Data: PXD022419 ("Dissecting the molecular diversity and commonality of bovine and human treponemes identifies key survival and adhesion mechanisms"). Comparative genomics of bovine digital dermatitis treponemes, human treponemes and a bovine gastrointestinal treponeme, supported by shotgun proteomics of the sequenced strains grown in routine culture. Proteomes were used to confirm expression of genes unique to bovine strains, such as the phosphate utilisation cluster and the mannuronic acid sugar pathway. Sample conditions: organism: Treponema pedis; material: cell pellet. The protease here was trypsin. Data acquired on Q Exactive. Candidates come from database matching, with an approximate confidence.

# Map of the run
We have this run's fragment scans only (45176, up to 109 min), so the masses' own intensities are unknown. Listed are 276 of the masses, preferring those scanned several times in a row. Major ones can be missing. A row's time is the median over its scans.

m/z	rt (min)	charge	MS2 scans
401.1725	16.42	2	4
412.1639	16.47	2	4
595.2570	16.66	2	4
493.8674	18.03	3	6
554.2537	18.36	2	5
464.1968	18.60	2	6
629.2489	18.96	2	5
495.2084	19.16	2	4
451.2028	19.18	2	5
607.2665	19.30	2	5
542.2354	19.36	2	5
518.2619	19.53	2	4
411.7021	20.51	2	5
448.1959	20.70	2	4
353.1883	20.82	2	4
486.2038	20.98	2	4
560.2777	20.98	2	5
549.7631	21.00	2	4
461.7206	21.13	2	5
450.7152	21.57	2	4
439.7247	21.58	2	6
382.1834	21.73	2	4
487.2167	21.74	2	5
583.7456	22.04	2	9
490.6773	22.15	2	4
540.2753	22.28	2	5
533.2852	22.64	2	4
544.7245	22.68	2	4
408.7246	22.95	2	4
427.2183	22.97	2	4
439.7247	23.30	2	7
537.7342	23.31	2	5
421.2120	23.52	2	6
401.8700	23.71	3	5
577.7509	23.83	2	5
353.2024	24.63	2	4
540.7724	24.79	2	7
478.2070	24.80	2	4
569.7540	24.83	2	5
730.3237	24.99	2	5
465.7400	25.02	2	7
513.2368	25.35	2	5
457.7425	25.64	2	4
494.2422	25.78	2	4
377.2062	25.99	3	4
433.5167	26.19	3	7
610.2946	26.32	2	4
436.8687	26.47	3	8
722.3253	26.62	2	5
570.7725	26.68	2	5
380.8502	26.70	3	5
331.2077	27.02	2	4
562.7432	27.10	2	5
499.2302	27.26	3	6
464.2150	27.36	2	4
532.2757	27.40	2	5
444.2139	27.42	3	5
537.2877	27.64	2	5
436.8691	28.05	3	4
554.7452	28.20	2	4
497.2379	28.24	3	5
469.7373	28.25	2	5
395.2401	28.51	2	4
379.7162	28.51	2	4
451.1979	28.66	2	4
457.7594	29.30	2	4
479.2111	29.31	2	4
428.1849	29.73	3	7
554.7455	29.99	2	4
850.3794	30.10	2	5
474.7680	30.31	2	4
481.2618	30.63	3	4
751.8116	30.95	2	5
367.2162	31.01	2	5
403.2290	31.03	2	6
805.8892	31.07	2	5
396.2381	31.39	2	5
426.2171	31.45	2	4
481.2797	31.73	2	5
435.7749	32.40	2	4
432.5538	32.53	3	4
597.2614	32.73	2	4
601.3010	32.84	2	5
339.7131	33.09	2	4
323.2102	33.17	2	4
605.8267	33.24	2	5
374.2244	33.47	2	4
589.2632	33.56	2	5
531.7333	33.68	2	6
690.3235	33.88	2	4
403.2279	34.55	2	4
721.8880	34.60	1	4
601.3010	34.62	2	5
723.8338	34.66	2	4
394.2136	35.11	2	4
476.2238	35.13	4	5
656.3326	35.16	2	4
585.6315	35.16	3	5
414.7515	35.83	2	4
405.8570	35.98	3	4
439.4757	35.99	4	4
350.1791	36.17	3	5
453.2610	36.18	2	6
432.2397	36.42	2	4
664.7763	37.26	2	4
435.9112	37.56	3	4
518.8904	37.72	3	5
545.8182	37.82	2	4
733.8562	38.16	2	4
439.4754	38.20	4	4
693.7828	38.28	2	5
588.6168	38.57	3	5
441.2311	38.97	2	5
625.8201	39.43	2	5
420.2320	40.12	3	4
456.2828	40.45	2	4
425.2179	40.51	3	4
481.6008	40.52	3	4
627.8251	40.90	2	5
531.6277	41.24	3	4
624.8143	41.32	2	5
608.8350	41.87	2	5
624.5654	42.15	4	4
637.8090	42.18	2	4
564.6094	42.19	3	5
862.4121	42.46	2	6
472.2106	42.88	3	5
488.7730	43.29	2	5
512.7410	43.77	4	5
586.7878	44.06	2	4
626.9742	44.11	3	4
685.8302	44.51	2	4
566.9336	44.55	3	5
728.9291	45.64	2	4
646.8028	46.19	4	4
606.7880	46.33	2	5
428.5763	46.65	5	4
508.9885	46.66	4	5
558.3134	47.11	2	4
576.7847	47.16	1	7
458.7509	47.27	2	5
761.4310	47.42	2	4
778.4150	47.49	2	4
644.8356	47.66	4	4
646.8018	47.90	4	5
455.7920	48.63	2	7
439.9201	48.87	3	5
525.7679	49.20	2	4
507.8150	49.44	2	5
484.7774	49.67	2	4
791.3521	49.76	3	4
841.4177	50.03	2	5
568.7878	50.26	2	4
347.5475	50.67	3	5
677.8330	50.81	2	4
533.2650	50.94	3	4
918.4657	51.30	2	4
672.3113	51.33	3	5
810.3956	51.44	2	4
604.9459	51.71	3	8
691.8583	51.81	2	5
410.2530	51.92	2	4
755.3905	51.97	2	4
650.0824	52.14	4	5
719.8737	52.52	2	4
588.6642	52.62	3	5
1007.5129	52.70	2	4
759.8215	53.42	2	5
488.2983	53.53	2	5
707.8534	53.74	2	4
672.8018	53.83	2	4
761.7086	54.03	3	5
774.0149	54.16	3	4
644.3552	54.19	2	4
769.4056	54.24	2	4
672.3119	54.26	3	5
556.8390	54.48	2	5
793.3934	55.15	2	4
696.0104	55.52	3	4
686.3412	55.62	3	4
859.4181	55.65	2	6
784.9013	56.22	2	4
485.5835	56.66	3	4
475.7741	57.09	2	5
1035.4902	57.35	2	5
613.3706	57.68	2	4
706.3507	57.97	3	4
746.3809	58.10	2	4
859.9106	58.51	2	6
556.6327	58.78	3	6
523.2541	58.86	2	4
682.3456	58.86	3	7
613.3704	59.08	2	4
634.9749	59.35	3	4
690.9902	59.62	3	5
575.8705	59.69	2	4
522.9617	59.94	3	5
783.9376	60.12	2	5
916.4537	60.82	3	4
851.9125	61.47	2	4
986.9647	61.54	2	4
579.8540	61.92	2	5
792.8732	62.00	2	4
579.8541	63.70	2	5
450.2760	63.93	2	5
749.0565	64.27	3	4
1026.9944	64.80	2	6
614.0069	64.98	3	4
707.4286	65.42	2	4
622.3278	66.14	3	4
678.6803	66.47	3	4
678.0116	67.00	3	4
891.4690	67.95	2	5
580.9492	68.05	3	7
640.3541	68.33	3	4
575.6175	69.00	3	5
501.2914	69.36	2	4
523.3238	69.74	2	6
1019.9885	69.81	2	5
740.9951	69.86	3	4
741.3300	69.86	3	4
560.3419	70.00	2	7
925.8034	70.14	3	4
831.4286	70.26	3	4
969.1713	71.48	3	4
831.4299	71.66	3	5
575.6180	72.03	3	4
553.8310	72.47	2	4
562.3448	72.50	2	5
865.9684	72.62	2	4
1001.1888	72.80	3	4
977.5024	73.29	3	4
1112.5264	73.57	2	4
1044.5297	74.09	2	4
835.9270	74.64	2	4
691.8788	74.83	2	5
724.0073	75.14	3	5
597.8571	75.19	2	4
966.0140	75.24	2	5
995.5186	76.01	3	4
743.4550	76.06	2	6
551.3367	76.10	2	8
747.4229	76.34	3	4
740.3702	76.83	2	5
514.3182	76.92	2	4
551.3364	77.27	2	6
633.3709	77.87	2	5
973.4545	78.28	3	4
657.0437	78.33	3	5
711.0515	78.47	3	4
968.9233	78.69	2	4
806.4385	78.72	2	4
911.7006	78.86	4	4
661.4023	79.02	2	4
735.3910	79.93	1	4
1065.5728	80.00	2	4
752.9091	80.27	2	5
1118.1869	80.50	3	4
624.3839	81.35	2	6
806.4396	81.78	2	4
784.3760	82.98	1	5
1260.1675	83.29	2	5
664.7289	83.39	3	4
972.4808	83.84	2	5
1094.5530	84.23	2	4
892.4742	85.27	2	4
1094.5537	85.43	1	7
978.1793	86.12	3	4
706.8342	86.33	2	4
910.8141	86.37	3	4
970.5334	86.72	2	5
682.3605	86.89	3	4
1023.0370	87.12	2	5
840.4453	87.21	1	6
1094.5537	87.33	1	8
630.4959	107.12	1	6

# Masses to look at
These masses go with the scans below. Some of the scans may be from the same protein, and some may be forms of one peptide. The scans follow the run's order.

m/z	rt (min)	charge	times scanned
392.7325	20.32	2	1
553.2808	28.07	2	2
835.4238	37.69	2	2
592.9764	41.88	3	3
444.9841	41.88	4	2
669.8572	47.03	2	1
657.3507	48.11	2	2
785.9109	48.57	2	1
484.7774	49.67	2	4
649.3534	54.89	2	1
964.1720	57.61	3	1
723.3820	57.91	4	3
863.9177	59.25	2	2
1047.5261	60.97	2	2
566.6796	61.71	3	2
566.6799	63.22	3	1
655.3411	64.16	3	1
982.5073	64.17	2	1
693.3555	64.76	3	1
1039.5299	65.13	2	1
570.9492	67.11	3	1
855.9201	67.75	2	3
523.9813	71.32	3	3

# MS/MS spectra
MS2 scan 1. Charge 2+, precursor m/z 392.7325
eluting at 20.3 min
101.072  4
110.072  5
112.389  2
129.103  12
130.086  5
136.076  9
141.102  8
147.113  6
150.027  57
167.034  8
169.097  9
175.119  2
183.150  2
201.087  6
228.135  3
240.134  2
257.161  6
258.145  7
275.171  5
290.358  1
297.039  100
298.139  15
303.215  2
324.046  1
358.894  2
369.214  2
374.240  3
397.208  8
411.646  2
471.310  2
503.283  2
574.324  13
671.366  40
Possible peptides:
  IPAEVQK, probability 99%
Fragment ions: 671.366 = y6+; 298.139 = internal-PAE; 574.324 = y5+; 129.103 = y1-H2O+; 397.208 = internal-PAEV; 258.145 = y2-NH3+; 147.113 = y1+; 257.161 = y2-H2O+; 130.086 = y1-NH3+; 275.171 = y2+; 101.072 = imm Q; 374.240 = y3+; 503.283 = y4+; 183.150 = a2+

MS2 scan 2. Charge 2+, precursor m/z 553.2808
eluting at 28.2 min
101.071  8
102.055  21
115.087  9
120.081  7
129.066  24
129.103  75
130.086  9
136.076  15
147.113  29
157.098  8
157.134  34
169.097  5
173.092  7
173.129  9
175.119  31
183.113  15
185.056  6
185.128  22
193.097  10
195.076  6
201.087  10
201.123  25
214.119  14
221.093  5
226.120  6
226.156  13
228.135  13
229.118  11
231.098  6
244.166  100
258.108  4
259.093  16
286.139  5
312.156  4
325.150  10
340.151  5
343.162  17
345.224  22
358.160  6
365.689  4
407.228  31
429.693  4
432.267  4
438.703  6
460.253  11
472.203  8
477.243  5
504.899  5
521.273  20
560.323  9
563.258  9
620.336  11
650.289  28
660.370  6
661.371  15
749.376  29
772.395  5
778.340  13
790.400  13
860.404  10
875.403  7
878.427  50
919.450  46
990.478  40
Possible peptides:
  AGVEEVNYPK, probability 99%
Fragment ions: 244.166 = y2+; 129.103 = y1-H2O+; 878.427 = y7+; 407.228 = y3+; 749.376 = y6+; 147.113 = y1+; 129.066 = b2+; 102.055 = imm E; 521.273 = y4+; 343.162 = internal-EVN; 136.076 = imm Y; 228.135 = b3+; 226.156 = y2-H2O+; 620.336 = y5+; 325.150 = internal-EVN-H2O; 130.086 = y1-NH3+; 472.203 = internal-EEVN; 101.071 = a2+; 358.160 = internal-VEE; 340.151 = internal-VEE-H2O; 286.139 = internal-GVE

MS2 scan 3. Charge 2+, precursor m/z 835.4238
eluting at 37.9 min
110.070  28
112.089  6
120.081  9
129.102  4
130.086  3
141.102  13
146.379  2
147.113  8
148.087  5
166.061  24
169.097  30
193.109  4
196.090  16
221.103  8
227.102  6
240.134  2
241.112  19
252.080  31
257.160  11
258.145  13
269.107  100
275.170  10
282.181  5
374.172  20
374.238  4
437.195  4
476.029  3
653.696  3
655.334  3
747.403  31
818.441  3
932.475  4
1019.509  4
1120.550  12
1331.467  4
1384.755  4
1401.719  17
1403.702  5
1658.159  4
Possible peptides:
  MHPAITSNAPEFVQK, probability 99%
Fragment ions: 269.107 = b2+; 747.403 = y6+; 169.097 = internal-PA; 110.070 = imm H; 374.172 = internal-PEF; 241.112 = a2+; 1401.719 = y13+; 258.145 = y2-NH3+; 141.102 = internal-PA-CO; 1120.550 = y10+; 257.160 = y2-H2O+; 275.170 = y2+; 120.081 = imm F; 147.113 = y1+; 227.102 = internal-PE; 282.181 = internal-PAI; 129.102 = y1-H2O+; 437.195 = b4+; 1019.509 = y9+; 374.238 = y3+; 932.475 = y8+; 818.441 = y7+; 130.086 = y1-NH3+

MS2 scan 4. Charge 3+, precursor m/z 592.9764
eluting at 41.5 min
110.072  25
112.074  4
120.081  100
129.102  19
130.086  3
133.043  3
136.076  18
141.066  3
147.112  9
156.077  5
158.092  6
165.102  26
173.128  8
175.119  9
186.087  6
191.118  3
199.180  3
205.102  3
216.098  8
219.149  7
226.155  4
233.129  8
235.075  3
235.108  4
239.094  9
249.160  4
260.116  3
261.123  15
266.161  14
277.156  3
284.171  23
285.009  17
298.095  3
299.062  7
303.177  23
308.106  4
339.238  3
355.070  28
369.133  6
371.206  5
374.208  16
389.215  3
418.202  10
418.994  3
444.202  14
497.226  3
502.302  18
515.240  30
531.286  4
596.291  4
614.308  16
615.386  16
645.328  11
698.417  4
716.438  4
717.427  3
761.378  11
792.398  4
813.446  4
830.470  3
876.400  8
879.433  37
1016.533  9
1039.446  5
Possible peptides:
  KPYLITNADFVAC[+57.0215]HK, probability 99%
Fragment ions: 120.081 = imm F; 515.240 = y4+; 110.072 = imm H; 284.171 = y2+; 129.102 = y1-H2O+; 136.076 = imm Y; 502.302 = b4+; 374.208 = internal-PYL; 614.308 = y5+; 615.386 = b5+; 261.123 = internal-PY; 444.202 = y3+; 266.161 = y2-H2O+; 761.378 = y6+; 147.112 = y1+; 1016.533 = b9+; 216.098 = internal-TN; 233.129 = internal-PY-CO; 876.400 = y7+; 158.092 = internal-NA-CO; 186.087 = internal-NA; 369.133 = internal-AC[+57.0215]H; 371.206 = b3-H2O+; 249.160 = internal-YL-CO; 698.417 = b6-H2O+; 226.155 = b2+; 716.438 = b6+; 813.446 = b7-NH3+; 298.095 = internal-C[+57.0215]H; 497.226 = y4-H2O+; 389.215 = b3+; 277.156 = internal-YL; 133.043 = imm C(cam); 830.470 = b7+; 130.086 = y1-NH3+
Another precursor seems to contribute: FC[+57.0215]SFNIDGAR (2+, m/z 593.77): 175.119 = y1+; 303.177 = y3+; 308.106 = b2+; 418.202 = y4+; 531.286 = y5+; 645.328 = y6+; 792.398 = y7+; 879.433 = y8+

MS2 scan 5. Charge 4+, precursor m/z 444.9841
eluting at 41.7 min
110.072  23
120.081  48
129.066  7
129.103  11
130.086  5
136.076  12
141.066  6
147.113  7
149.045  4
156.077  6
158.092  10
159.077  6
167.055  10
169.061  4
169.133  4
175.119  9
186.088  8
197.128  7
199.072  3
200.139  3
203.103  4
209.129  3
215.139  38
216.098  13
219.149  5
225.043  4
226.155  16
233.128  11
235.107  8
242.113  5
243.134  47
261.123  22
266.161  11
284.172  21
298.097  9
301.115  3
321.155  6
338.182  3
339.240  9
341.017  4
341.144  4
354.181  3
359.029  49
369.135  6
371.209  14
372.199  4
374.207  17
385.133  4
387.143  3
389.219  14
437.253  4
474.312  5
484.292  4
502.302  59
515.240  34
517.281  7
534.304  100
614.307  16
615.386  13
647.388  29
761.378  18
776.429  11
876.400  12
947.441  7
Same neutral mass as scan 4, at another charge and at about the same time. Shared peaks include scan 4's b4+, b5+, y1+, y2+, y4+, y5+, y6+ and y7+.
Possible peptides:
  KPYLITNADFVAC[+57.0215]HK, probability 99%
Fragment ions: 502.302 = b4+; 120.081 = imm F; 515.240 = y4+; 110.072 = imm H; 284.172 = y2+; 761.378 = y6+; 374.207 = internal-PYL; 614.307 = y5+; 226.155 = b2+; 371.209 = b3-H2O+; 389.219 = b3+; 615.386 = b5+; 876.400 = y7+; 136.076 = imm Y; 129.103 = y1-H2O+; 266.161 = y2-H2O+; 947.441 = y8+; 147.113 = y1+; 369.135 = internal-AC[+57.0215]H; 130.086 = y1-NH3+; 484.292 = b4-H2O+; 209.129 = b2-NH3+; 301.115 = internal-NAD
Another precursor seems to contribute: LEIPVYR (2+, m/z 445.26): 175.119 = y1+; 243.134 = b2+; 338.182 = y2+; 437.253 = y3+; 534.304 = y4+; 647.388 = y5+; 776.429 = y6+

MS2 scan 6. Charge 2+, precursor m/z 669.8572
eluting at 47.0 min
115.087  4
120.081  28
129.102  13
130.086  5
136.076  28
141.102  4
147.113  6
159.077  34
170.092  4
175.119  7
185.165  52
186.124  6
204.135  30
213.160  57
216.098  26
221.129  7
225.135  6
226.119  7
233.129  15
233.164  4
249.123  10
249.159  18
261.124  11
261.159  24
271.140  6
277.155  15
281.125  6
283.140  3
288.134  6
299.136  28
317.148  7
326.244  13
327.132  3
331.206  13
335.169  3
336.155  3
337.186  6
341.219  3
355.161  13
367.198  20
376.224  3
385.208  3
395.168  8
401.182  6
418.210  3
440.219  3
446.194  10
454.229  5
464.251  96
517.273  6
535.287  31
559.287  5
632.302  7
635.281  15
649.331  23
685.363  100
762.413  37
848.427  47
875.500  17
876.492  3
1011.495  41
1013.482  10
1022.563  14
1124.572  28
Possible peptides:
  TGGTFLLNAPYGK, probability 99%
Fragment ions: 464.251 = y4+; 762.413 = y7+; 159.077 = b2+; 535.287 = y5+; 204.135 = y2+; 136.076 = imm Y; 120.081 = imm F; 299.136 = b4-H2O+; 216.098 = b3+; 261.159 = internal-FL; 649.331 = y6+; 367.198 = y3+; 875.500 = y8+; 233.129 = internal-PY-CO; 1022.563 = y9+; 129.102 = y1-H2O+; 261.124 = internal-PY; 249.123 = internal-TF; 317.148 = b4+; 632.302 = y6-NH3+; 221.129 = internal-TF-CO; 147.113 = y1+; 186.124 = y2-H2O+; 559.287 = b6-H2O+; 130.086 = y1-NH3+; 233.164 = internal-FL-CO; 341.219 = internal-LLN; 283.140 = internal-NAP
Another precursor seems to contribute: LVIYYPQEVGR (2+, m/z 668.87): 175.119 = y1+; 213.160 = b2+; 326.244 = b3+; 331.206 = y3+; 685.363 = y6+; 848.427 = y7+; 1011.495 = y8+; 1124.572 = y9+

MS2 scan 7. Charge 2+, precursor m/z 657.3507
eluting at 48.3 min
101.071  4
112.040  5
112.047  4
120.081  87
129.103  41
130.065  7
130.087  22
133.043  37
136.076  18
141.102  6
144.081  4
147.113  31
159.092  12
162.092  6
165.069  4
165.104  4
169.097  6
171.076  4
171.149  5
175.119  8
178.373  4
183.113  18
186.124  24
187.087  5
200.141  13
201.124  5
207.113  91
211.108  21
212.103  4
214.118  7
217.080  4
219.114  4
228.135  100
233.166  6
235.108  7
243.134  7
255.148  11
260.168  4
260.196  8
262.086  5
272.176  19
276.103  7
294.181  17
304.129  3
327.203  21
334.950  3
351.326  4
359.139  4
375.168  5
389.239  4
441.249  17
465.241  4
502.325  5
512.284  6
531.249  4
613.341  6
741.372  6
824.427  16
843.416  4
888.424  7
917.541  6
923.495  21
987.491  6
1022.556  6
Possible peptides:
  INVVM[+15.9949]QTAFFK, probability 99%
Fragment ions: 228.135 = b2+; 120.081 = imm F; 129.103 = y1-H2O+; 147.113 = y1+; 186.124 = internal-NV-CO; 130.087 = y1-NH3+; 211.108 = b2-NH3+; 923.495 = y8-CH4SO+; 327.203 = b3+; 294.181 = y2+; 441.249 = y3+; 824.427 = y7-CH4SO+; 200.141 = a2+; 214.118 = internal-NV; 276.103 = internal-M[+15.9949]Q; 888.424 = y7+; 613.341 = y5+; 512.284 = y4+; 987.491 = y8+; 375.168 = internal-VM[+15.9949]Q; 101.071 = imm Q; 219.114 = internal-AF

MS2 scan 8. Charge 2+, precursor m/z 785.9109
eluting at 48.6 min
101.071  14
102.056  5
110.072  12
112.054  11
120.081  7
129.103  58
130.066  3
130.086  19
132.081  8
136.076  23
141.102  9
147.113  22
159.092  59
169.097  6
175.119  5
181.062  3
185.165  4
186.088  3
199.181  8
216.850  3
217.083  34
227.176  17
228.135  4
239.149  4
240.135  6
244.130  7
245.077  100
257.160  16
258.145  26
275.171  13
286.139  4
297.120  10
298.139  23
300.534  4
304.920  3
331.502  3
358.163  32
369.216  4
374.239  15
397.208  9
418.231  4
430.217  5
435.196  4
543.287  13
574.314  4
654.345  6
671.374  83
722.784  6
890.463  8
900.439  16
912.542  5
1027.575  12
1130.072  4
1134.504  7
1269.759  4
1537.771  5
Compared with scan 1, the neutral mass is about 786.36 Da heavier. Shared peaks include scan 1's y1+, y2+, y3+, y5+ and y6+.
Possible peptides:
  DEIWDKIPAEVQK, probability 99%
Fragment ions: 245.077 = b2+; 671.374 = y6+; 159.092 = imm W; 129.103 = y1-H2O+; 217.083 = a2+; 358.163 = b3+; 258.145 = y2-NH3+; 298.139 = internal-PAE; 147.113 = y1+; 130.086 = y1-NH3+; 257.160 = y2-H2O+; 900.439 = b7+; 374.239 = y3+; 101.071 = imm Q; 543.287 = internal-IWDK; 275.171 = y2+; 1027.575 = y9+; 397.208 = internal-PAEV; 141.102 = internal-PA-CO; 244.130 = internal-DK; 654.345 = y6-NH3+; 169.097 = internal-PA; 102.056 = imm E; 912.542 = y8+; 574.314 = y5+; 228.135 = internal-VQ

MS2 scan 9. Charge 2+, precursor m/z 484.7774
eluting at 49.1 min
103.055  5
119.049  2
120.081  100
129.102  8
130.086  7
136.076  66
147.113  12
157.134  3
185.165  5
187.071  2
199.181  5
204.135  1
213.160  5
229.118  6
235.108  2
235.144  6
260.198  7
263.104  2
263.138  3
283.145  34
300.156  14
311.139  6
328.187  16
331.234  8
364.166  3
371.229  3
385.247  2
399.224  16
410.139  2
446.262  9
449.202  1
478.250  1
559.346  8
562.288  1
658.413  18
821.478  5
Possible peptides:
  FYVIDAIK, probability 99%
Fragment ions: 120.081 = imm F; 136.076 = imm Y; 283.145 = a2+; 658.413 = y6+; 399.224 = internal-VIDA; 328.187 = internal-VID; 300.156 = internal-IDA; 147.113 = y1+; 446.262 = y4+; 129.102 = y1-H2O+; 559.346 = y5+; 331.234 = y3+; 260.198 = y2+; 130.086 = y1-NH3+; 311.139 = b2+; 235.144 = internal-YV-CO; 229.118 = internal-ID; 185.165 = internal-VI-CO; 821.478 = y7+; 213.160 = internal-VI; 263.138 = internal-YV; 187.071 = internal-DA

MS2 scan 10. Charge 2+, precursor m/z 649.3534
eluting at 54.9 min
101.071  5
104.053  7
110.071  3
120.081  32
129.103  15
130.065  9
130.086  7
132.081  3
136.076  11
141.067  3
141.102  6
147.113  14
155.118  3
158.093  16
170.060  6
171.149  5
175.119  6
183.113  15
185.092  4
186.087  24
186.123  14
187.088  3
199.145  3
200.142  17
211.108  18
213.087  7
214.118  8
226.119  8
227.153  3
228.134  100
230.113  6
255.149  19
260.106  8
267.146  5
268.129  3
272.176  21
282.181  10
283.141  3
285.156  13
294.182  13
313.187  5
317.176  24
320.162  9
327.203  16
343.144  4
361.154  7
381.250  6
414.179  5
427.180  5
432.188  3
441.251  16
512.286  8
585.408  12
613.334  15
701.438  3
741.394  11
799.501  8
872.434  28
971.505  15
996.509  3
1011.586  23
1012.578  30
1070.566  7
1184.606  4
Compared with scan 7, the neutral mass is about 15.99 Da lighter. Shared peaks include that scan's b2+, b3+, y1+, y2+, y3+, y4+ and y5+. Moved by the same mass: scan 7's y7+ to 872.434, y8+ to 971.505.
Possible peptides:
  INVVMQTAFFK, probability 99%
Fragment ions: 228.134 = b2+; 120.081 = imm F; 872.434 = y7+; 211.108 = b2-NH3+; 200.142 = a2+; 327.203 = b3+; 441.251 = y3+; 613.334 = y5+; 971.505 = y8+; 129.103 = y1-H2O+; 186.123 = internal-NV-CO; 147.113 = y1+; 294.182 = y2+; 741.394 = y6+; 320.162 = internal-TAF; 260.106 = internal-MQ; 512.286 = y4+; 214.118 = internal-NV; 361.154 = internal-MQT; 1070.566 = y9+; 104.053 = imm M; 130.086 = y1-NH3+; 230.113 = internal-QT; 313.187 = internal-NVV; 101.071 = imm Q; 171.149 = internal-VV-CO; 343.144 = internal-MQT-H2O; 1184.606 = y10+; 432.188 = internal-MQTA; 199.145 = internal-VV

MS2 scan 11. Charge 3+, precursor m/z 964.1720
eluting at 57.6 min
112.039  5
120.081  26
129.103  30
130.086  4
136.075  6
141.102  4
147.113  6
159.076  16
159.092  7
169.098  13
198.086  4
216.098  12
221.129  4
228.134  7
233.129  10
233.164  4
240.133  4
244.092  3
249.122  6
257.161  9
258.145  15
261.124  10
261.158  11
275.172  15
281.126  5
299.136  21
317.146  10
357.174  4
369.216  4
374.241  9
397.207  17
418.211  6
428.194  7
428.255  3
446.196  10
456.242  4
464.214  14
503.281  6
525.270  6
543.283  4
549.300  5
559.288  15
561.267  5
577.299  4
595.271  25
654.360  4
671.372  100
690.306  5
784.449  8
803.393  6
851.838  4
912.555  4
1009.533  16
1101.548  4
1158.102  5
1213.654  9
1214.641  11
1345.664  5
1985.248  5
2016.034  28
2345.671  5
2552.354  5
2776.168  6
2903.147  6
Relative to scan 8, this peptide measures about 1319.69 Da heavier. Recurring here: that scan's y1+, y2+, y3+, y6+ and y8+.
Possible peptides:
  TGGTFLLNAPYGKDEIWDKIPAEVQK, probability 99%
Fragment ions: 671.372 = y6+; 129.103 = y1-H2O+; 2016.034 = y17+; 120.081 = imm F; 299.136 = b4-H2O+; 397.207 = internal-PAEV; 159.076 = b2+; 559.288 = b6-H2O+; 258.145 = y2-NH3+; 275.172 = y2+; 464.214 = b5+; 169.098 = internal-AP; 216.098 = b3+; 261.158 = internal-FL; 317.146 = b4+; 261.124 = internal-PY; 233.129 = internal-PY-CO; 374.241 = y3+; 1213.654 = y10+; 257.161 = y2-H2O+; 784.449 = y7+; 159.092 = imm W; 228.134 = internal-LN; 147.113 = y1+; 503.281 = y4+; 525.270 = internal-PAEVQ; 136.075 = imm Y; 249.122 = internal-TF; 561.267 = internal-PYGKD; 549.300 = a6+; 690.306 = internal-PYGKDE; 130.086 = y1-NH3+; 221.129 = internal-TF-CO; 233.164 = internal-FL-CO; 912.555 = y8+; 357.174 = internal-EVQ; 577.299 = b6+; 141.102 = internal-AP-CO; 198.086 = b3-H2O+

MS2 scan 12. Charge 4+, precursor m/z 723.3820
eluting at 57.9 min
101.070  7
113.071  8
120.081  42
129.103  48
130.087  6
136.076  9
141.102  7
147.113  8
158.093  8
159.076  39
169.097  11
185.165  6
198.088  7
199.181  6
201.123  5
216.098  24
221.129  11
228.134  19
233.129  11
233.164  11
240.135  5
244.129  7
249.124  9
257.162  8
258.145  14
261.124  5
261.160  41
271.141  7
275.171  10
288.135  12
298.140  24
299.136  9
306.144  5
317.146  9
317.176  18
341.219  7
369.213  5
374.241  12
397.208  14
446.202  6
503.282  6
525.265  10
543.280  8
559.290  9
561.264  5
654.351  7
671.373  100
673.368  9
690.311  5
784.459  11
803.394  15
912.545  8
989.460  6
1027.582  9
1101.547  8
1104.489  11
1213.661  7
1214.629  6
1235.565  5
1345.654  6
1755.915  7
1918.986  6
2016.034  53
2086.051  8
Same neutral mass as scan 11, at another charge and at about the same time. The peaks in common include scan 11's y2+, y3+, y4+, y6+, y7+, y8+, y10+ and y17+.
Possible peptides:
  TGGTFLLNAPYGKDEIWDKIPAEVQK, probability 99%
Fragment ions: 671.373 = y6+; 2016.034 = y17+; 129.103 = y1-H2O+; 120.081 = imm F; 261.160 = internal-FL; 159.076 = b2+; 216.098 = b3+; 298.140 = internal-PAE; 228.134 = internal-LN; 258.145 = y2-NH3+; 397.208 = internal-PAEV; 288.135 = internal-GTF-H2O; 374.241 = y3+; 233.129 = internal-PY-CO; 169.097 = internal-AP; 233.164 = internal-FL-CO; 784.459 = y7+; 221.129 = internal-TF-CO; 275.171 = y2+; 525.265 = internal-PAEVQ; 299.136 = b4-H2O+; 249.124 = internal-TF; 317.146 = b4+; 559.290 = b6-H2O+; 136.076 = imm Y; 1027.582 = y9+; 147.113 = y1+; 257.162 = y2-H2O+; 912.545 = y8+; 1755.915 = y15+; 1213.661 = y10+; 341.219 = internal-LLN; 244.129 = internal-KD; 654.351 = y6-NH3+; 141.102 = internal-AP-CO; 198.088 = b3-H2O+; 101.070 = imm Q; 130.087 = y1-NH3+; 503.282 = y4+; 1918.986 = y16+; 446.202 = b5-H2O+; 306.144 = internal-GTF; 261.124 = internal-PY; 690.311 = internal-PYGKDE; 561.264 = internal-PYGKD

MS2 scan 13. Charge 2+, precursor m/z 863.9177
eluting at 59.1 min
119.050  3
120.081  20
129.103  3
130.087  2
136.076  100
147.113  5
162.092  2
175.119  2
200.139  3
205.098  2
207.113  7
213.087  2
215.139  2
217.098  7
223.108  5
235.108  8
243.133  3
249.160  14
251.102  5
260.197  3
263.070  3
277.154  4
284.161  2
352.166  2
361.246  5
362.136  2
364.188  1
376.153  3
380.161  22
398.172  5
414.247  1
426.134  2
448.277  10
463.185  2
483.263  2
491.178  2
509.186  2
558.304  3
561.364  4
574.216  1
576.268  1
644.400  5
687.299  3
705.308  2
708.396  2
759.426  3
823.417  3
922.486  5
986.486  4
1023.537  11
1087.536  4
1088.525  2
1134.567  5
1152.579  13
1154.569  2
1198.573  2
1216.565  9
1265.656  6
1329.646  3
Possible peptides:
  FSYIETYDM[+15.9949]LSTLK, probability 99%
Fragment ions: 136.076 = imm Y; 380.161 = b3-H2O+; 120.081 = imm F; 249.160 = internal-YI-CO; 1152.579 = y10-CH4SO+; 1023.537 = y9-CH4SO+; 448.277 = y4+; 235.108 = b2+; 207.113 = a2+; 217.098 = b2-H2O+; 1265.656 = y11-CH4SO+; 644.400 = y6-CH4SO+; 147.113 = y1+; 922.486 = y8-CH4SO+; 398.172 = b3+; 251.102 = internal-SY; 223.108 = internal-SY-CO; 361.246 = y3+; 561.364 = y5+; 277.154 = internal-YI; 986.486 = y8+; 1087.536 = y9+; 759.426 = y7-CH4SO+; 243.133 = internal-IE; 263.070 = internal-DM[+15.9949]; 376.153 = internal-DM[+15.9949]L; 129.103 = y1-H2O+; 823.417 = y7+; 260.197 = y2+; 426.134 = internal-YDM[+15.9949]; 130.087 = y1-NH3+; 463.185 = internal-DM[+15.9949]LS; 215.139 = internal-TL; 708.396 = y6+; 1198.573 = y10-H2O+; 509.186 = internal-ETYD; 364.188 = internal-SYI

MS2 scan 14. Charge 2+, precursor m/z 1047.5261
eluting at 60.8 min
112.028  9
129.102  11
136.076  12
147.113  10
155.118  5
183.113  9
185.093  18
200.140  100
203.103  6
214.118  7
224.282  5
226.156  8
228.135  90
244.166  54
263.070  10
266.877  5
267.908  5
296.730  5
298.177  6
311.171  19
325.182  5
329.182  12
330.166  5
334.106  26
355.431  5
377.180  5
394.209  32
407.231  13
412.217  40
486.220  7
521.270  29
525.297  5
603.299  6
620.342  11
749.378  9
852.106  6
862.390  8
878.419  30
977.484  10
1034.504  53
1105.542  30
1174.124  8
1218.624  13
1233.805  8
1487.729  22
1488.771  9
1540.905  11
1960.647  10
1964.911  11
Compared with scan 2, the neutral mass is about 988.49 Da heavier. Shared peaks include that scan's y1+, y2+, y3+, y4+, y5+, y6+ and y7+.
Possible peptides:
  NITTIDM[+15.9949]ALAGVEEVNYPK, probability 99%
Fragment ions: 200.140 = a2+; 228.135 = b2+; 244.166 = y2+; 1034.504 = y9+; 412.217 = b4-H2O+; 1105.542 = y10+; 878.419 = y7+; 521.270 = y4+; 334.106 = internal-DM[+15.9949]A; 1487.729 = y14-CH4SO+; 311.171 = b3-H2O+; 185.093 = internal-TT-H2O; 1218.624 = y11+; 407.231 = y3+; 329.182 = b3+; 136.076 = imm Y; 620.342 = y5+; 129.102 = y1-H2O+; 977.484 = y8+; 147.113 = y1+; 263.070 = internal-DM[+15.9949]; 749.378 = y6+; 226.156 = y2-H2O+; 214.118 = internal-VN; 203.103 = internal-TT; 330.166 = internal-TID; 525.297 = b5-H2O+; 377.180 = internal-VNY

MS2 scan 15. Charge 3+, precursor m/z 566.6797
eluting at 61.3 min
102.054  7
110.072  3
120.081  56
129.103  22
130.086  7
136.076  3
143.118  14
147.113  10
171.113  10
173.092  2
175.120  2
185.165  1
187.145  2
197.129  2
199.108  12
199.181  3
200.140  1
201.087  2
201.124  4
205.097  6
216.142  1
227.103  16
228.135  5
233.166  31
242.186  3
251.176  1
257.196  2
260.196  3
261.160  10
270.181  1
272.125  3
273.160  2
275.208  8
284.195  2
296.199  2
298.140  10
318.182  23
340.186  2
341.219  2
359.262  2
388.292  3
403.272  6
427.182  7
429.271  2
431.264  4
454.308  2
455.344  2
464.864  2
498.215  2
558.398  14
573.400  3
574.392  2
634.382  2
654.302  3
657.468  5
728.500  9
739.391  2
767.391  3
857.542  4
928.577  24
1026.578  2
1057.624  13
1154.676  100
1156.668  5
Possible peptides:
  IFGILPEAEAVGLIKK, probability 99%
Fragment ions: 1154.676 = y11+; 120.081 = imm F; 233.166 = a2+; 928.577 = y9+; 318.182 = b3+; 129.103 = y1-H2O+; 227.103 = internal-PE; 143.118 = internal-GI-CO; 558.398 = y5+; 1057.624 = y10+; 199.108 = internal-PE-CO; 147.113 = y1+; 171.113 = internal-GI; 261.160 = b2+; 298.140 = internal-PEA; 728.500 = y7+; 275.208 = y2+; 130.086 = y1-NH3+; 427.182 = internal-PEAE; 102.054 = imm E; 403.272 = a4+; 205.097 = internal-FG; 228.135 = internal-AVG; 657.468 = y6+; 857.542 = y8+; 431.264 = b4+; 242.186 = internal-IK; 388.292 = y3+; 272.125 = internal-AEA; 498.215 = internal-PEAEA; 341.219 = internal-AVGL; 257.196 = y2-H2O+; 429.271 = y8++; 173.092 = internal-EA-CO; 201.087 = internal-EA; 340.186 = internal-LPE; 634.382 = y12++; 284.195 = internal-GIL; 270.181 = internal-VGL

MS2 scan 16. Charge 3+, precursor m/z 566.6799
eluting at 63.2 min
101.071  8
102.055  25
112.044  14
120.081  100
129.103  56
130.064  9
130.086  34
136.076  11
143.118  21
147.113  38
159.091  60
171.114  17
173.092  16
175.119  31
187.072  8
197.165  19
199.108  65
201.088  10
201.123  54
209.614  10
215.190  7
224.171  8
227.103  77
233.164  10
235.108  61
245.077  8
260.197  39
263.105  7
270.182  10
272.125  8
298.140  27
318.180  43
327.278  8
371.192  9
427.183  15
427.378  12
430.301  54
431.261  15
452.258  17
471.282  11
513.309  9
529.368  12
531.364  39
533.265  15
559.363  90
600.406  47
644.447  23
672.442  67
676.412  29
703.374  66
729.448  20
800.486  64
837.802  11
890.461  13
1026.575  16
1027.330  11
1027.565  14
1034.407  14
Possible peptides:
  KIFGILPEAEAVGLIK, probability 99%
Fragment ions: 120.081 = imm F; 559.363 = b5+; 672.442 = b6+; 800.486 = y8+; 129.103 = y1-H2O+; 430.301 = y4+; 600.406 = y6+; 318.180 = internal-IFG; 260.197 = y2+; 531.364 = a5+; 147.113 = y1+; 130.086 = y1-NH3+; 298.140 = internal-PEA; 102.055 = imm E; 644.447 = a6+; 729.448 = y7+; 1026.575 = y10+; 427.183 = internal-PEAE; 431.261 = internal-IFGI; 529.368 = y5+; 270.182 = internal-VGL; 371.192 = internal-AEAV; 272.125 = internal-AEA

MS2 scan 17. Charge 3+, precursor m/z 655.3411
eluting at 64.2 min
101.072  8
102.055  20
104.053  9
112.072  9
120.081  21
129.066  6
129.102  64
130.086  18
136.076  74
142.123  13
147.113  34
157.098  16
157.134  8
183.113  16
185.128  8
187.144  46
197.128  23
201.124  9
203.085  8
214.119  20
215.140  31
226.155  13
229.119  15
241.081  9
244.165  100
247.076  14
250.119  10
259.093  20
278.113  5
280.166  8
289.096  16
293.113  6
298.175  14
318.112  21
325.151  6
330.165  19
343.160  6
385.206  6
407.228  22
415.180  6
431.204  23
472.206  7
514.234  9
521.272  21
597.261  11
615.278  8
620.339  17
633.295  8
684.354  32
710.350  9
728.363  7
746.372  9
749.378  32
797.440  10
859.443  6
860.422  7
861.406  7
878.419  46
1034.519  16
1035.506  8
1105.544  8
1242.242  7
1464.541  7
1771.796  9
Against scan 2, this peptide measures about 858.45 Da heavier. The peaks in common include that scan's y1+, y2+, y3+, y4+, y5+, y6+ and y7+.
Possible peptides:
  ITTIDMALAGVEEVNYPK, probability 99%
Fragment ions: 244.165 = y2+; 136.076 = imm Y; 129.102 = y1-H2O+; 878.419 = y7+; 187.144 = a2+; 147.113 = y1+; 749.378 = y6+; 215.140 = b2+; 431.204 = y7-NH3++; 197.128 = b2-H2O+; 407.228 = y3+; 521.272 = y4+; 318.112 = internal-DMA; 214.119 = internal-VN; 102.055 = imm E; 259.093 = internal-EE; 330.165 = internal-TID; 130.086 = y1-NH3+; 620.339 = y5+; 157.098 = internal-GV; 1034.519 = y9+; 229.119 = internal-ID; 298.175 = b3-H2O+; 247.076 = internal-DM; 226.155 = y2-H2O+; 250.119 = internal-NY-CO; 104.053 = imm M; 746.372 = b7+; 241.081 = internal-EE-H2O; 201.124 = internal-ID-CO; 157.134 = internal-AL-CO; 101.072 = internal-AG-CO; 1105.544 = y10+; 203.085 = internal-MA; 185.128 = internal-AL; 728.363 = b7-H2O+; 860.422 = y7-H2O+; 861.406 = y7-NH3+; 472.206 = internal-EEVN; 343.160 = internal-EVN; 129.066 = internal-AG; 325.151 = internal-EVN-H2O; 415.180 = internal-GVEE; 859.443 = b8+; 278.113 = internal-NY

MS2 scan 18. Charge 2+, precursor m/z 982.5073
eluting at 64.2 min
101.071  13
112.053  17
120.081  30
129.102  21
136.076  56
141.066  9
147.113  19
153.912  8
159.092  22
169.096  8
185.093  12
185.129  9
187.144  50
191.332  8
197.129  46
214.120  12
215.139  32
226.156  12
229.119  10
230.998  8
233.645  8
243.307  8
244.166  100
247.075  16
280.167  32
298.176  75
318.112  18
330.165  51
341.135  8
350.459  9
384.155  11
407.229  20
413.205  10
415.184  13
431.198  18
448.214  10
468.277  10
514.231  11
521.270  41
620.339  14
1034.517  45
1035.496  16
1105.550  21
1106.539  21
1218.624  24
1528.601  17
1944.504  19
The same neutral mass as scan 17, in a different charge state and at about the same time. Shared peaks include scan 17's b2+, y1+, y2+, y3+, y4+, y5+, y9+ and y10+.
Possible peptides:
  ITTIDMALAGVEEVNYPK, probability 99%
Fragment ions: 244.166 = y2+; 298.176 = b3-H2O+; 136.076 = imm Y; 330.165 = internal-TID; 187.144 = a2+; 197.129 = b2-H2O+; 1034.517 = y9+; 521.270 = y4+; 215.139 = b2+; 1218.624 = y11+; 1105.550 = y10+; 129.102 = y1-H2O+; 407.229 = y3+; 147.113 = y1+; 318.112 = internal-DMA; 431.198 = internal-IDMA; 247.075 = internal-DM; 620.339 = y5+; 415.184 = internal-GVEE; 214.120 = internal-VN; 226.156 = y2-H2O+; 229.119 = internal-ID; 185.129 = internal-AL

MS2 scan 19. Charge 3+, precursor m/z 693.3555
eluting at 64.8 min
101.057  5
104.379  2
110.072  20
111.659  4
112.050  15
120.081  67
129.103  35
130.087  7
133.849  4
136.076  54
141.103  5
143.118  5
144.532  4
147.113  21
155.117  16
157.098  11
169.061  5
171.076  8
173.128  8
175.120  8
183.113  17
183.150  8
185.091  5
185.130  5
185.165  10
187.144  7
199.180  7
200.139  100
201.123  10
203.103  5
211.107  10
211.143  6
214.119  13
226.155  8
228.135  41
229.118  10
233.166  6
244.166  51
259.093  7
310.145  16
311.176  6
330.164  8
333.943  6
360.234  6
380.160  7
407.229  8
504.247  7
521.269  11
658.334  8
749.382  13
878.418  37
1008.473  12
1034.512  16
Relative to scan 14, the neutral mass is about 15.99 Da lighter. Recurring here: scan 14's b2+, y1+, y2+, y3+, y4+, y6+, y7+ and y9+.
Possible peptides:
  NITTIDMALAGVEEVNYPK, probability 99%
Fragment ions: 200.139 = a2+; 136.076 = imm Y; 244.166 = y2+; 228.135 = b2+; 878.418 = y7+; 129.103 = y1-H2O+; 147.113 = y1+; 1034.512 = y9+; 214.119 = internal-VN; 749.382 = y6+; 521.269 = y4+; 157.098 = internal-GV; 201.123 = internal-ID-CO; 229.118 = internal-ID; 211.107 = b2-NH3+; 407.229 = y3+; 658.334 = b6+; 330.164 = internal-TID; 226.155 = y2-H2O+; 504.247 = y4-NH3+; 130.087 = y1-NH3+; 259.093 = internal-EE; 311.176 = b3-H2O+; 203.103 = internal-TT; 185.091 = internal-TT-H2O

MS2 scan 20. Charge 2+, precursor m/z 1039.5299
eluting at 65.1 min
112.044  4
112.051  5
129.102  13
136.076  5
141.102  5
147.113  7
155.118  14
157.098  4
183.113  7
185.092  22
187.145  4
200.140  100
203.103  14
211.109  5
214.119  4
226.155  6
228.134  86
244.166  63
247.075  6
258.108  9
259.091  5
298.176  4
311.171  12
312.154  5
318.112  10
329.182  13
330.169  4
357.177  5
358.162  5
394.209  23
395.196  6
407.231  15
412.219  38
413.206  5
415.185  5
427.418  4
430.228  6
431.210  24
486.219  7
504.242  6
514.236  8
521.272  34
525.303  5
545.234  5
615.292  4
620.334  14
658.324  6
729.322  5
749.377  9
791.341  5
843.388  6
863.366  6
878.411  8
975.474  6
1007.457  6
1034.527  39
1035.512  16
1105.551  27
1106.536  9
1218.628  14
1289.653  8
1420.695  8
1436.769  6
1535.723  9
The same neutral mass as scan 19, in a different charge state and at about the same time. Recurring here: that scan's b2+, y1+, y2+, y3+, y4+, y6+, y7+ and y9+.
Possible peptides:
  NITTIDMALAGVEEVNYPK, probability 99%
Fragment ions: 200.140 = a2+; 228.134 = b2+; 244.166 = y2+; 1034.527 = y9+; 412.219 = b4-H2O+; 521.272 = y4+; 1105.551 = y10+; 431.210 = internal-TTID; 185.092 = internal-TT-H2O; 407.231 = y3+; 203.103 = internal-TT; 620.334 = y5+; 1218.628 = y11+; 329.182 = b3+; 129.102 = y1-H2O+; 311.171 = b3-H2O+; 318.112 = internal-DMA; 1535.723 = y14+; 749.377 = y6+; 1420.695 = y13+; 878.411 = y7+; 1289.653 = y12+; 147.113 = y1+; 504.242 = y4-NH3+; 226.155 = y2-H2O+; 247.075 = internal-DM; 843.388 = b8-NH3+; 430.228 = b4+; 358.162 = internal-VEE; 357.177 = internal-AGVE; 525.303 = b5-H2O+; 312.154 = b3-NH3+; 211.109 = b2-NH3+; 136.076 = imm Y; 259.091 = internal-EE; 413.206 = b4-NH3+; 157.098 = internal-GV; 214.119 = internal-VN

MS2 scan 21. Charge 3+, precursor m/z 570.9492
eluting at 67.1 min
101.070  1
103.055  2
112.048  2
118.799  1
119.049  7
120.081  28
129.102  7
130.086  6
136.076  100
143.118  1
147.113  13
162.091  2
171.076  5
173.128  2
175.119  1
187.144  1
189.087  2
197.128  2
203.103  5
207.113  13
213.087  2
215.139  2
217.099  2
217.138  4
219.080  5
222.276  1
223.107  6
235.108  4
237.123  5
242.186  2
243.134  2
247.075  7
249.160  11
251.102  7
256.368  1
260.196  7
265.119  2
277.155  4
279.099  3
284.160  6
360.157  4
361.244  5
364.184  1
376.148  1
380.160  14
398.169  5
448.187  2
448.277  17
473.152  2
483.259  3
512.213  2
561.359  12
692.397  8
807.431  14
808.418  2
Against scan 13, this peptide measures about 16.00 Da lighter. Shared peaks include that scan's b2+, b3+, y1+, y2+, y3+, y4+ and y5+. Moved by the same mass: scan 13's y6+ to 692.397, y7+ to 807.431.
Possible peptides:
  FSYIETYDMLSTLK, probability 99%
Fragment ions: 136.076 = imm Y; 120.081 = imm F; 448.277 = y4+; 380.160 = b3-H2O+; 807.431 = y7+; 147.113 = y1+; 207.113 = a2+; 561.359 = y5+; 249.160 = internal-YI-CO; 692.397 = y6+; 129.102 = y1-H2O+; 260.196 = y2+; 247.075 = internal-DM; 251.102 = internal-SY; 130.086 = y1-NH3+; 223.107 = internal-SY-CO; 398.169 = b3+; 219.080 = internal-DM-CO; 237.123 = internal-TY-CO; 171.076 = internal-ST-H2O; 361.244 = y3+; 360.157 = internal-DML; 235.108 = b2+; 277.155 = internal-YI; 279.099 = internal-YD; 189.087 = internal-ST; 197.128 = internal-TL-H2O; 243.134 = internal-IE; 242.186 = y2-H2O+; 215.139 = internal-TL; 265.119 = internal-TY; 217.099 = b2-H2O+; 187.144 = internal-TL-CO; 364.184 = internal-SYI

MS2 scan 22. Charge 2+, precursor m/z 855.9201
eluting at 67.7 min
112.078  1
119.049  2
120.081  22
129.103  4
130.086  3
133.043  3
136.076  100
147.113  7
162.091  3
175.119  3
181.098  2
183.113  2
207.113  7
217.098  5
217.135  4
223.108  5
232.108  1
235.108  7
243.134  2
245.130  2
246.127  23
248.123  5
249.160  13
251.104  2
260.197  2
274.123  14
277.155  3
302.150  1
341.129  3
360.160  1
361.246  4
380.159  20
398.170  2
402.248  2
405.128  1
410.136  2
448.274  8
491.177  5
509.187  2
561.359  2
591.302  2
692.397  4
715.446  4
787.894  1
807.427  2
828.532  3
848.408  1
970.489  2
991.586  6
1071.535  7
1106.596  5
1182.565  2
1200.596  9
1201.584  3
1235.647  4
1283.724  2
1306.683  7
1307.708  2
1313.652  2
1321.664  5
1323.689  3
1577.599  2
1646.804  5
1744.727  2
The same neutral mass as scan 21, at another charge. Recurring here: scan 21's b3+, y1+, y2+, y3+, y4+, y5+, y6+ and y7+.
Possible peptides:
  FSYIETYDMLSTLK, probability 99%
Fragment ions: 136.076 = imm Y; 120.081 = imm F; 380.159 = b3-H2O+; 249.160 = internal-YI-CO; 448.274 = y4+; 207.113 = a2+; 235.108 = b2+; 147.113 = y1+; 1071.535 = y9+; 217.098 = b2-H2O+; 223.108 = internal-SY-CO; 129.103 = y1-H2O+; 692.397 = y6+; 361.246 = y3+; 217.135 = internal-ML-CO; 277.155 = internal-YI; 130.086 = y1-NH3+; 807.427 = y7+; 1182.565 = y10-H2O+; 260.197 = y2+; 1313.652 = y11+; 251.104 = internal-SY; 561.359 = y5+; 970.489 = y8+; 509.187 = internal-ETYD; 243.134 = internal-IE; 410.136 = internal-YDM; 398.170 = b3+; 245.130 = internal-ML; 360.160 = internal-DML

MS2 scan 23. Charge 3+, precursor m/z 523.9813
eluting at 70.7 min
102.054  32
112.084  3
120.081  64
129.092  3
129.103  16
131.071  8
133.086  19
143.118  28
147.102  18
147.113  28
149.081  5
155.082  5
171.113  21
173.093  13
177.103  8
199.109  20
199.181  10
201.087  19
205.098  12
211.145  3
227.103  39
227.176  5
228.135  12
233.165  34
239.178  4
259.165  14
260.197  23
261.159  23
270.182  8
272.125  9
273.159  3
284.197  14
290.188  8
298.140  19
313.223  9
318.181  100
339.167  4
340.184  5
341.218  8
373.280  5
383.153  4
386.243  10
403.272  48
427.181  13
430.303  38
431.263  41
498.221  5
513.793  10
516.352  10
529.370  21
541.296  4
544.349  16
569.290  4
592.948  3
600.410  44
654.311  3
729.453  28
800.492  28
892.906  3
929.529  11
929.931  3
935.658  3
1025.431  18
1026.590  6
Against scan 15, the neutral mass is about 128.10 Da lighter. Recurring here: that scan's b2+, b3+, b4+ and y1+. Shifted by that mass: scan 15's y3+ to 260.197 (y2+ here), y5+ to 430.303 (y4+ here), y6+ to 529.370 (y5+ here), y7+ to 600.410 (y6+ here), y8+ to 729.453 (y7+ here).
Possible peptides:
  IFGILPEAEAVGLIK, probability 99%
Fragment ions: 318.181 = b3+; 120.081 = imm F; 403.272 = a4+; 600.410 = y6+; 431.263 = b4+; 227.103 = internal-PE; 430.303 = y4+; 233.165 = a2+; 102.054 = imm E; 800.492 = y8+; 147.113 = y1+; 729.453 = y7+; 143.118 = internal-GI-CO; 260.197 = y2+; 261.159 = b2+; 529.370 = y5+; 171.113 = internal-GI; 199.109 = internal-PE-CO; 298.140 = internal-PEA; 201.087 = internal-EA; 544.349 = b5+; 129.103 = y1-H2O+; 284.197 = internal-GIL; 173.093 = internal-EA-CO; 427.181 = internal-PEAE; 205.098 = internal-FG; 228.135 = internal-AVG; 929.529 = y9+; 513.793 = y10++; 199.181 = internal-IL-CO; 516.352 = a5+; 272.125 = internal-AEA; 177.103 = internal-FG-CO; 270.182 = internal-VGL; 341.218 = internal-AVGL; 290.188 = a3+; 1026.590 = y10+; 340.184 = internal-LPE; 498.221 = internal-PEAEA; 373.280 = y3+; 227.176 = internal-IL; 211.145 = internal-LP

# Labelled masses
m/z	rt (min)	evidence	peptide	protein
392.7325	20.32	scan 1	IPAEVQK	Pyruvate ferredoxin/flavodoxin oxidoreductase (S6A867)
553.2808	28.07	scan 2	AGVEEVNYPK	Pyruvate ferredoxin/flavodoxin oxidoreductase (S6A867)
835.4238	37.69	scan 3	MHPAITSNAPEFVQK	Pyruvate ferredoxin/flavodoxin oxidoreductase (S6A867)
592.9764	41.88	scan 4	KPYLITNADFVAC[+57.0215]HK	Pyruvate ferredoxin/flavodoxin oxidoreductase (S6A867)
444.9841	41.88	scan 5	KPYLITNADFVAC[+57.0215]HK	Pyruvate ferredoxin/flavodoxin oxidoreductase (S6A867)
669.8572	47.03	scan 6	TGGTFLLNAPYGK	Pyruvate ferredoxin/flavodoxin oxidoreductase (S6A867)
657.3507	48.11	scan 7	INVVM[+15.9949]QTAFFK	Pyruvate ferredoxin/flavodoxin oxidoreductase (S6A867)
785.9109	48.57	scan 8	DEIWDKIPAEVQK	Pyruvate ferredoxin/flavodoxin oxidoreductase (S6A867)
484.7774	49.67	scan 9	FYVIDAIK	Pyruvate ferredoxin/flavodoxin oxidoreductase (S6A867)
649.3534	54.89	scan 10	INVVMQTAFFK	Pyruvate ferredoxin/flavodoxin oxidoreductase (S6A867)
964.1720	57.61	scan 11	TGGTFLLNAPYGKDEIWDKIPAEVQK	Pyruvate ferredoxin/flavodoxin oxidoreductase (S6A867)
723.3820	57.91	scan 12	TGGTFLLNAPYGKDEIWDKIPAEVQK	Pyruvate ferredoxin/flavodoxin oxidoreductase (S6A867)
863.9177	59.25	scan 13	FSYIETYDM[+15.9949]LSTLK	Pyruvate ferredoxin/flavodoxin oxidoreductase (S6A867)
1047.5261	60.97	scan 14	NITTIDM[+15.9949]ALAGVEEVNYPK	Pyruvate ferredoxin/flavodoxin oxidoreductase (S6A867)
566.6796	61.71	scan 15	IFGILPEAEAVGLIKK	Pyruvate ferredoxin/flavodoxin oxidoreductase (S6A867)
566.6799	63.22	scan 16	KIFGILPEAEAVGLIK	Pyruvate ferredoxin/flavodoxin oxidoreductase (S6A867)
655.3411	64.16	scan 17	ITTIDMALAGVEEVNYPK	Pyruvate ferredoxin/flavodoxin oxidoreductase (S6A867)
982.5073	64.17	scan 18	ITTIDMALAGVEEVNYPK	Pyruvate ferredoxin/flavodoxin oxidoreductase (S6A867)
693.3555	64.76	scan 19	NITTIDMALAGVEEVNYPK	Pyruvate ferredoxin/flavodoxin oxidoreductase (S6A867)
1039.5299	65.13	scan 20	NITTIDMALAGVEEVNYPK	Pyruvate ferredoxin/flavodoxin oxidoreductase (S6A867)
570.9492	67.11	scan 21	FSYIETYDMLSTLK	Pyruvate ferredoxin/flavodoxin oxidoreductase (S6A867)
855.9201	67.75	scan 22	FSYIETYDMLSTLK	Pyruvate ferredoxin/flavodoxin oxidoreductase (S6A867)
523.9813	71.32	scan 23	IFGILPEAEAVGLIK	Pyruvate ferredoxin/flavodoxin oxidoreductase (S6A867)

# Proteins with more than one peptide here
- Scans 1, 2, 3, 4, 5, 6, 7, 8, 9, 10, 11, 12, 13, 14, 15, 16, 17, 18, 19, 20, 21, 22 and 23: 15 peptides of Pyruvate ferredoxin/flavodoxin oxidoreductase (TPE_0803, S6A867, Treponema pedis). These scans cover residues 477-531, 540-547, 558-584, 601-619 and 627-641 of its 1178 residues.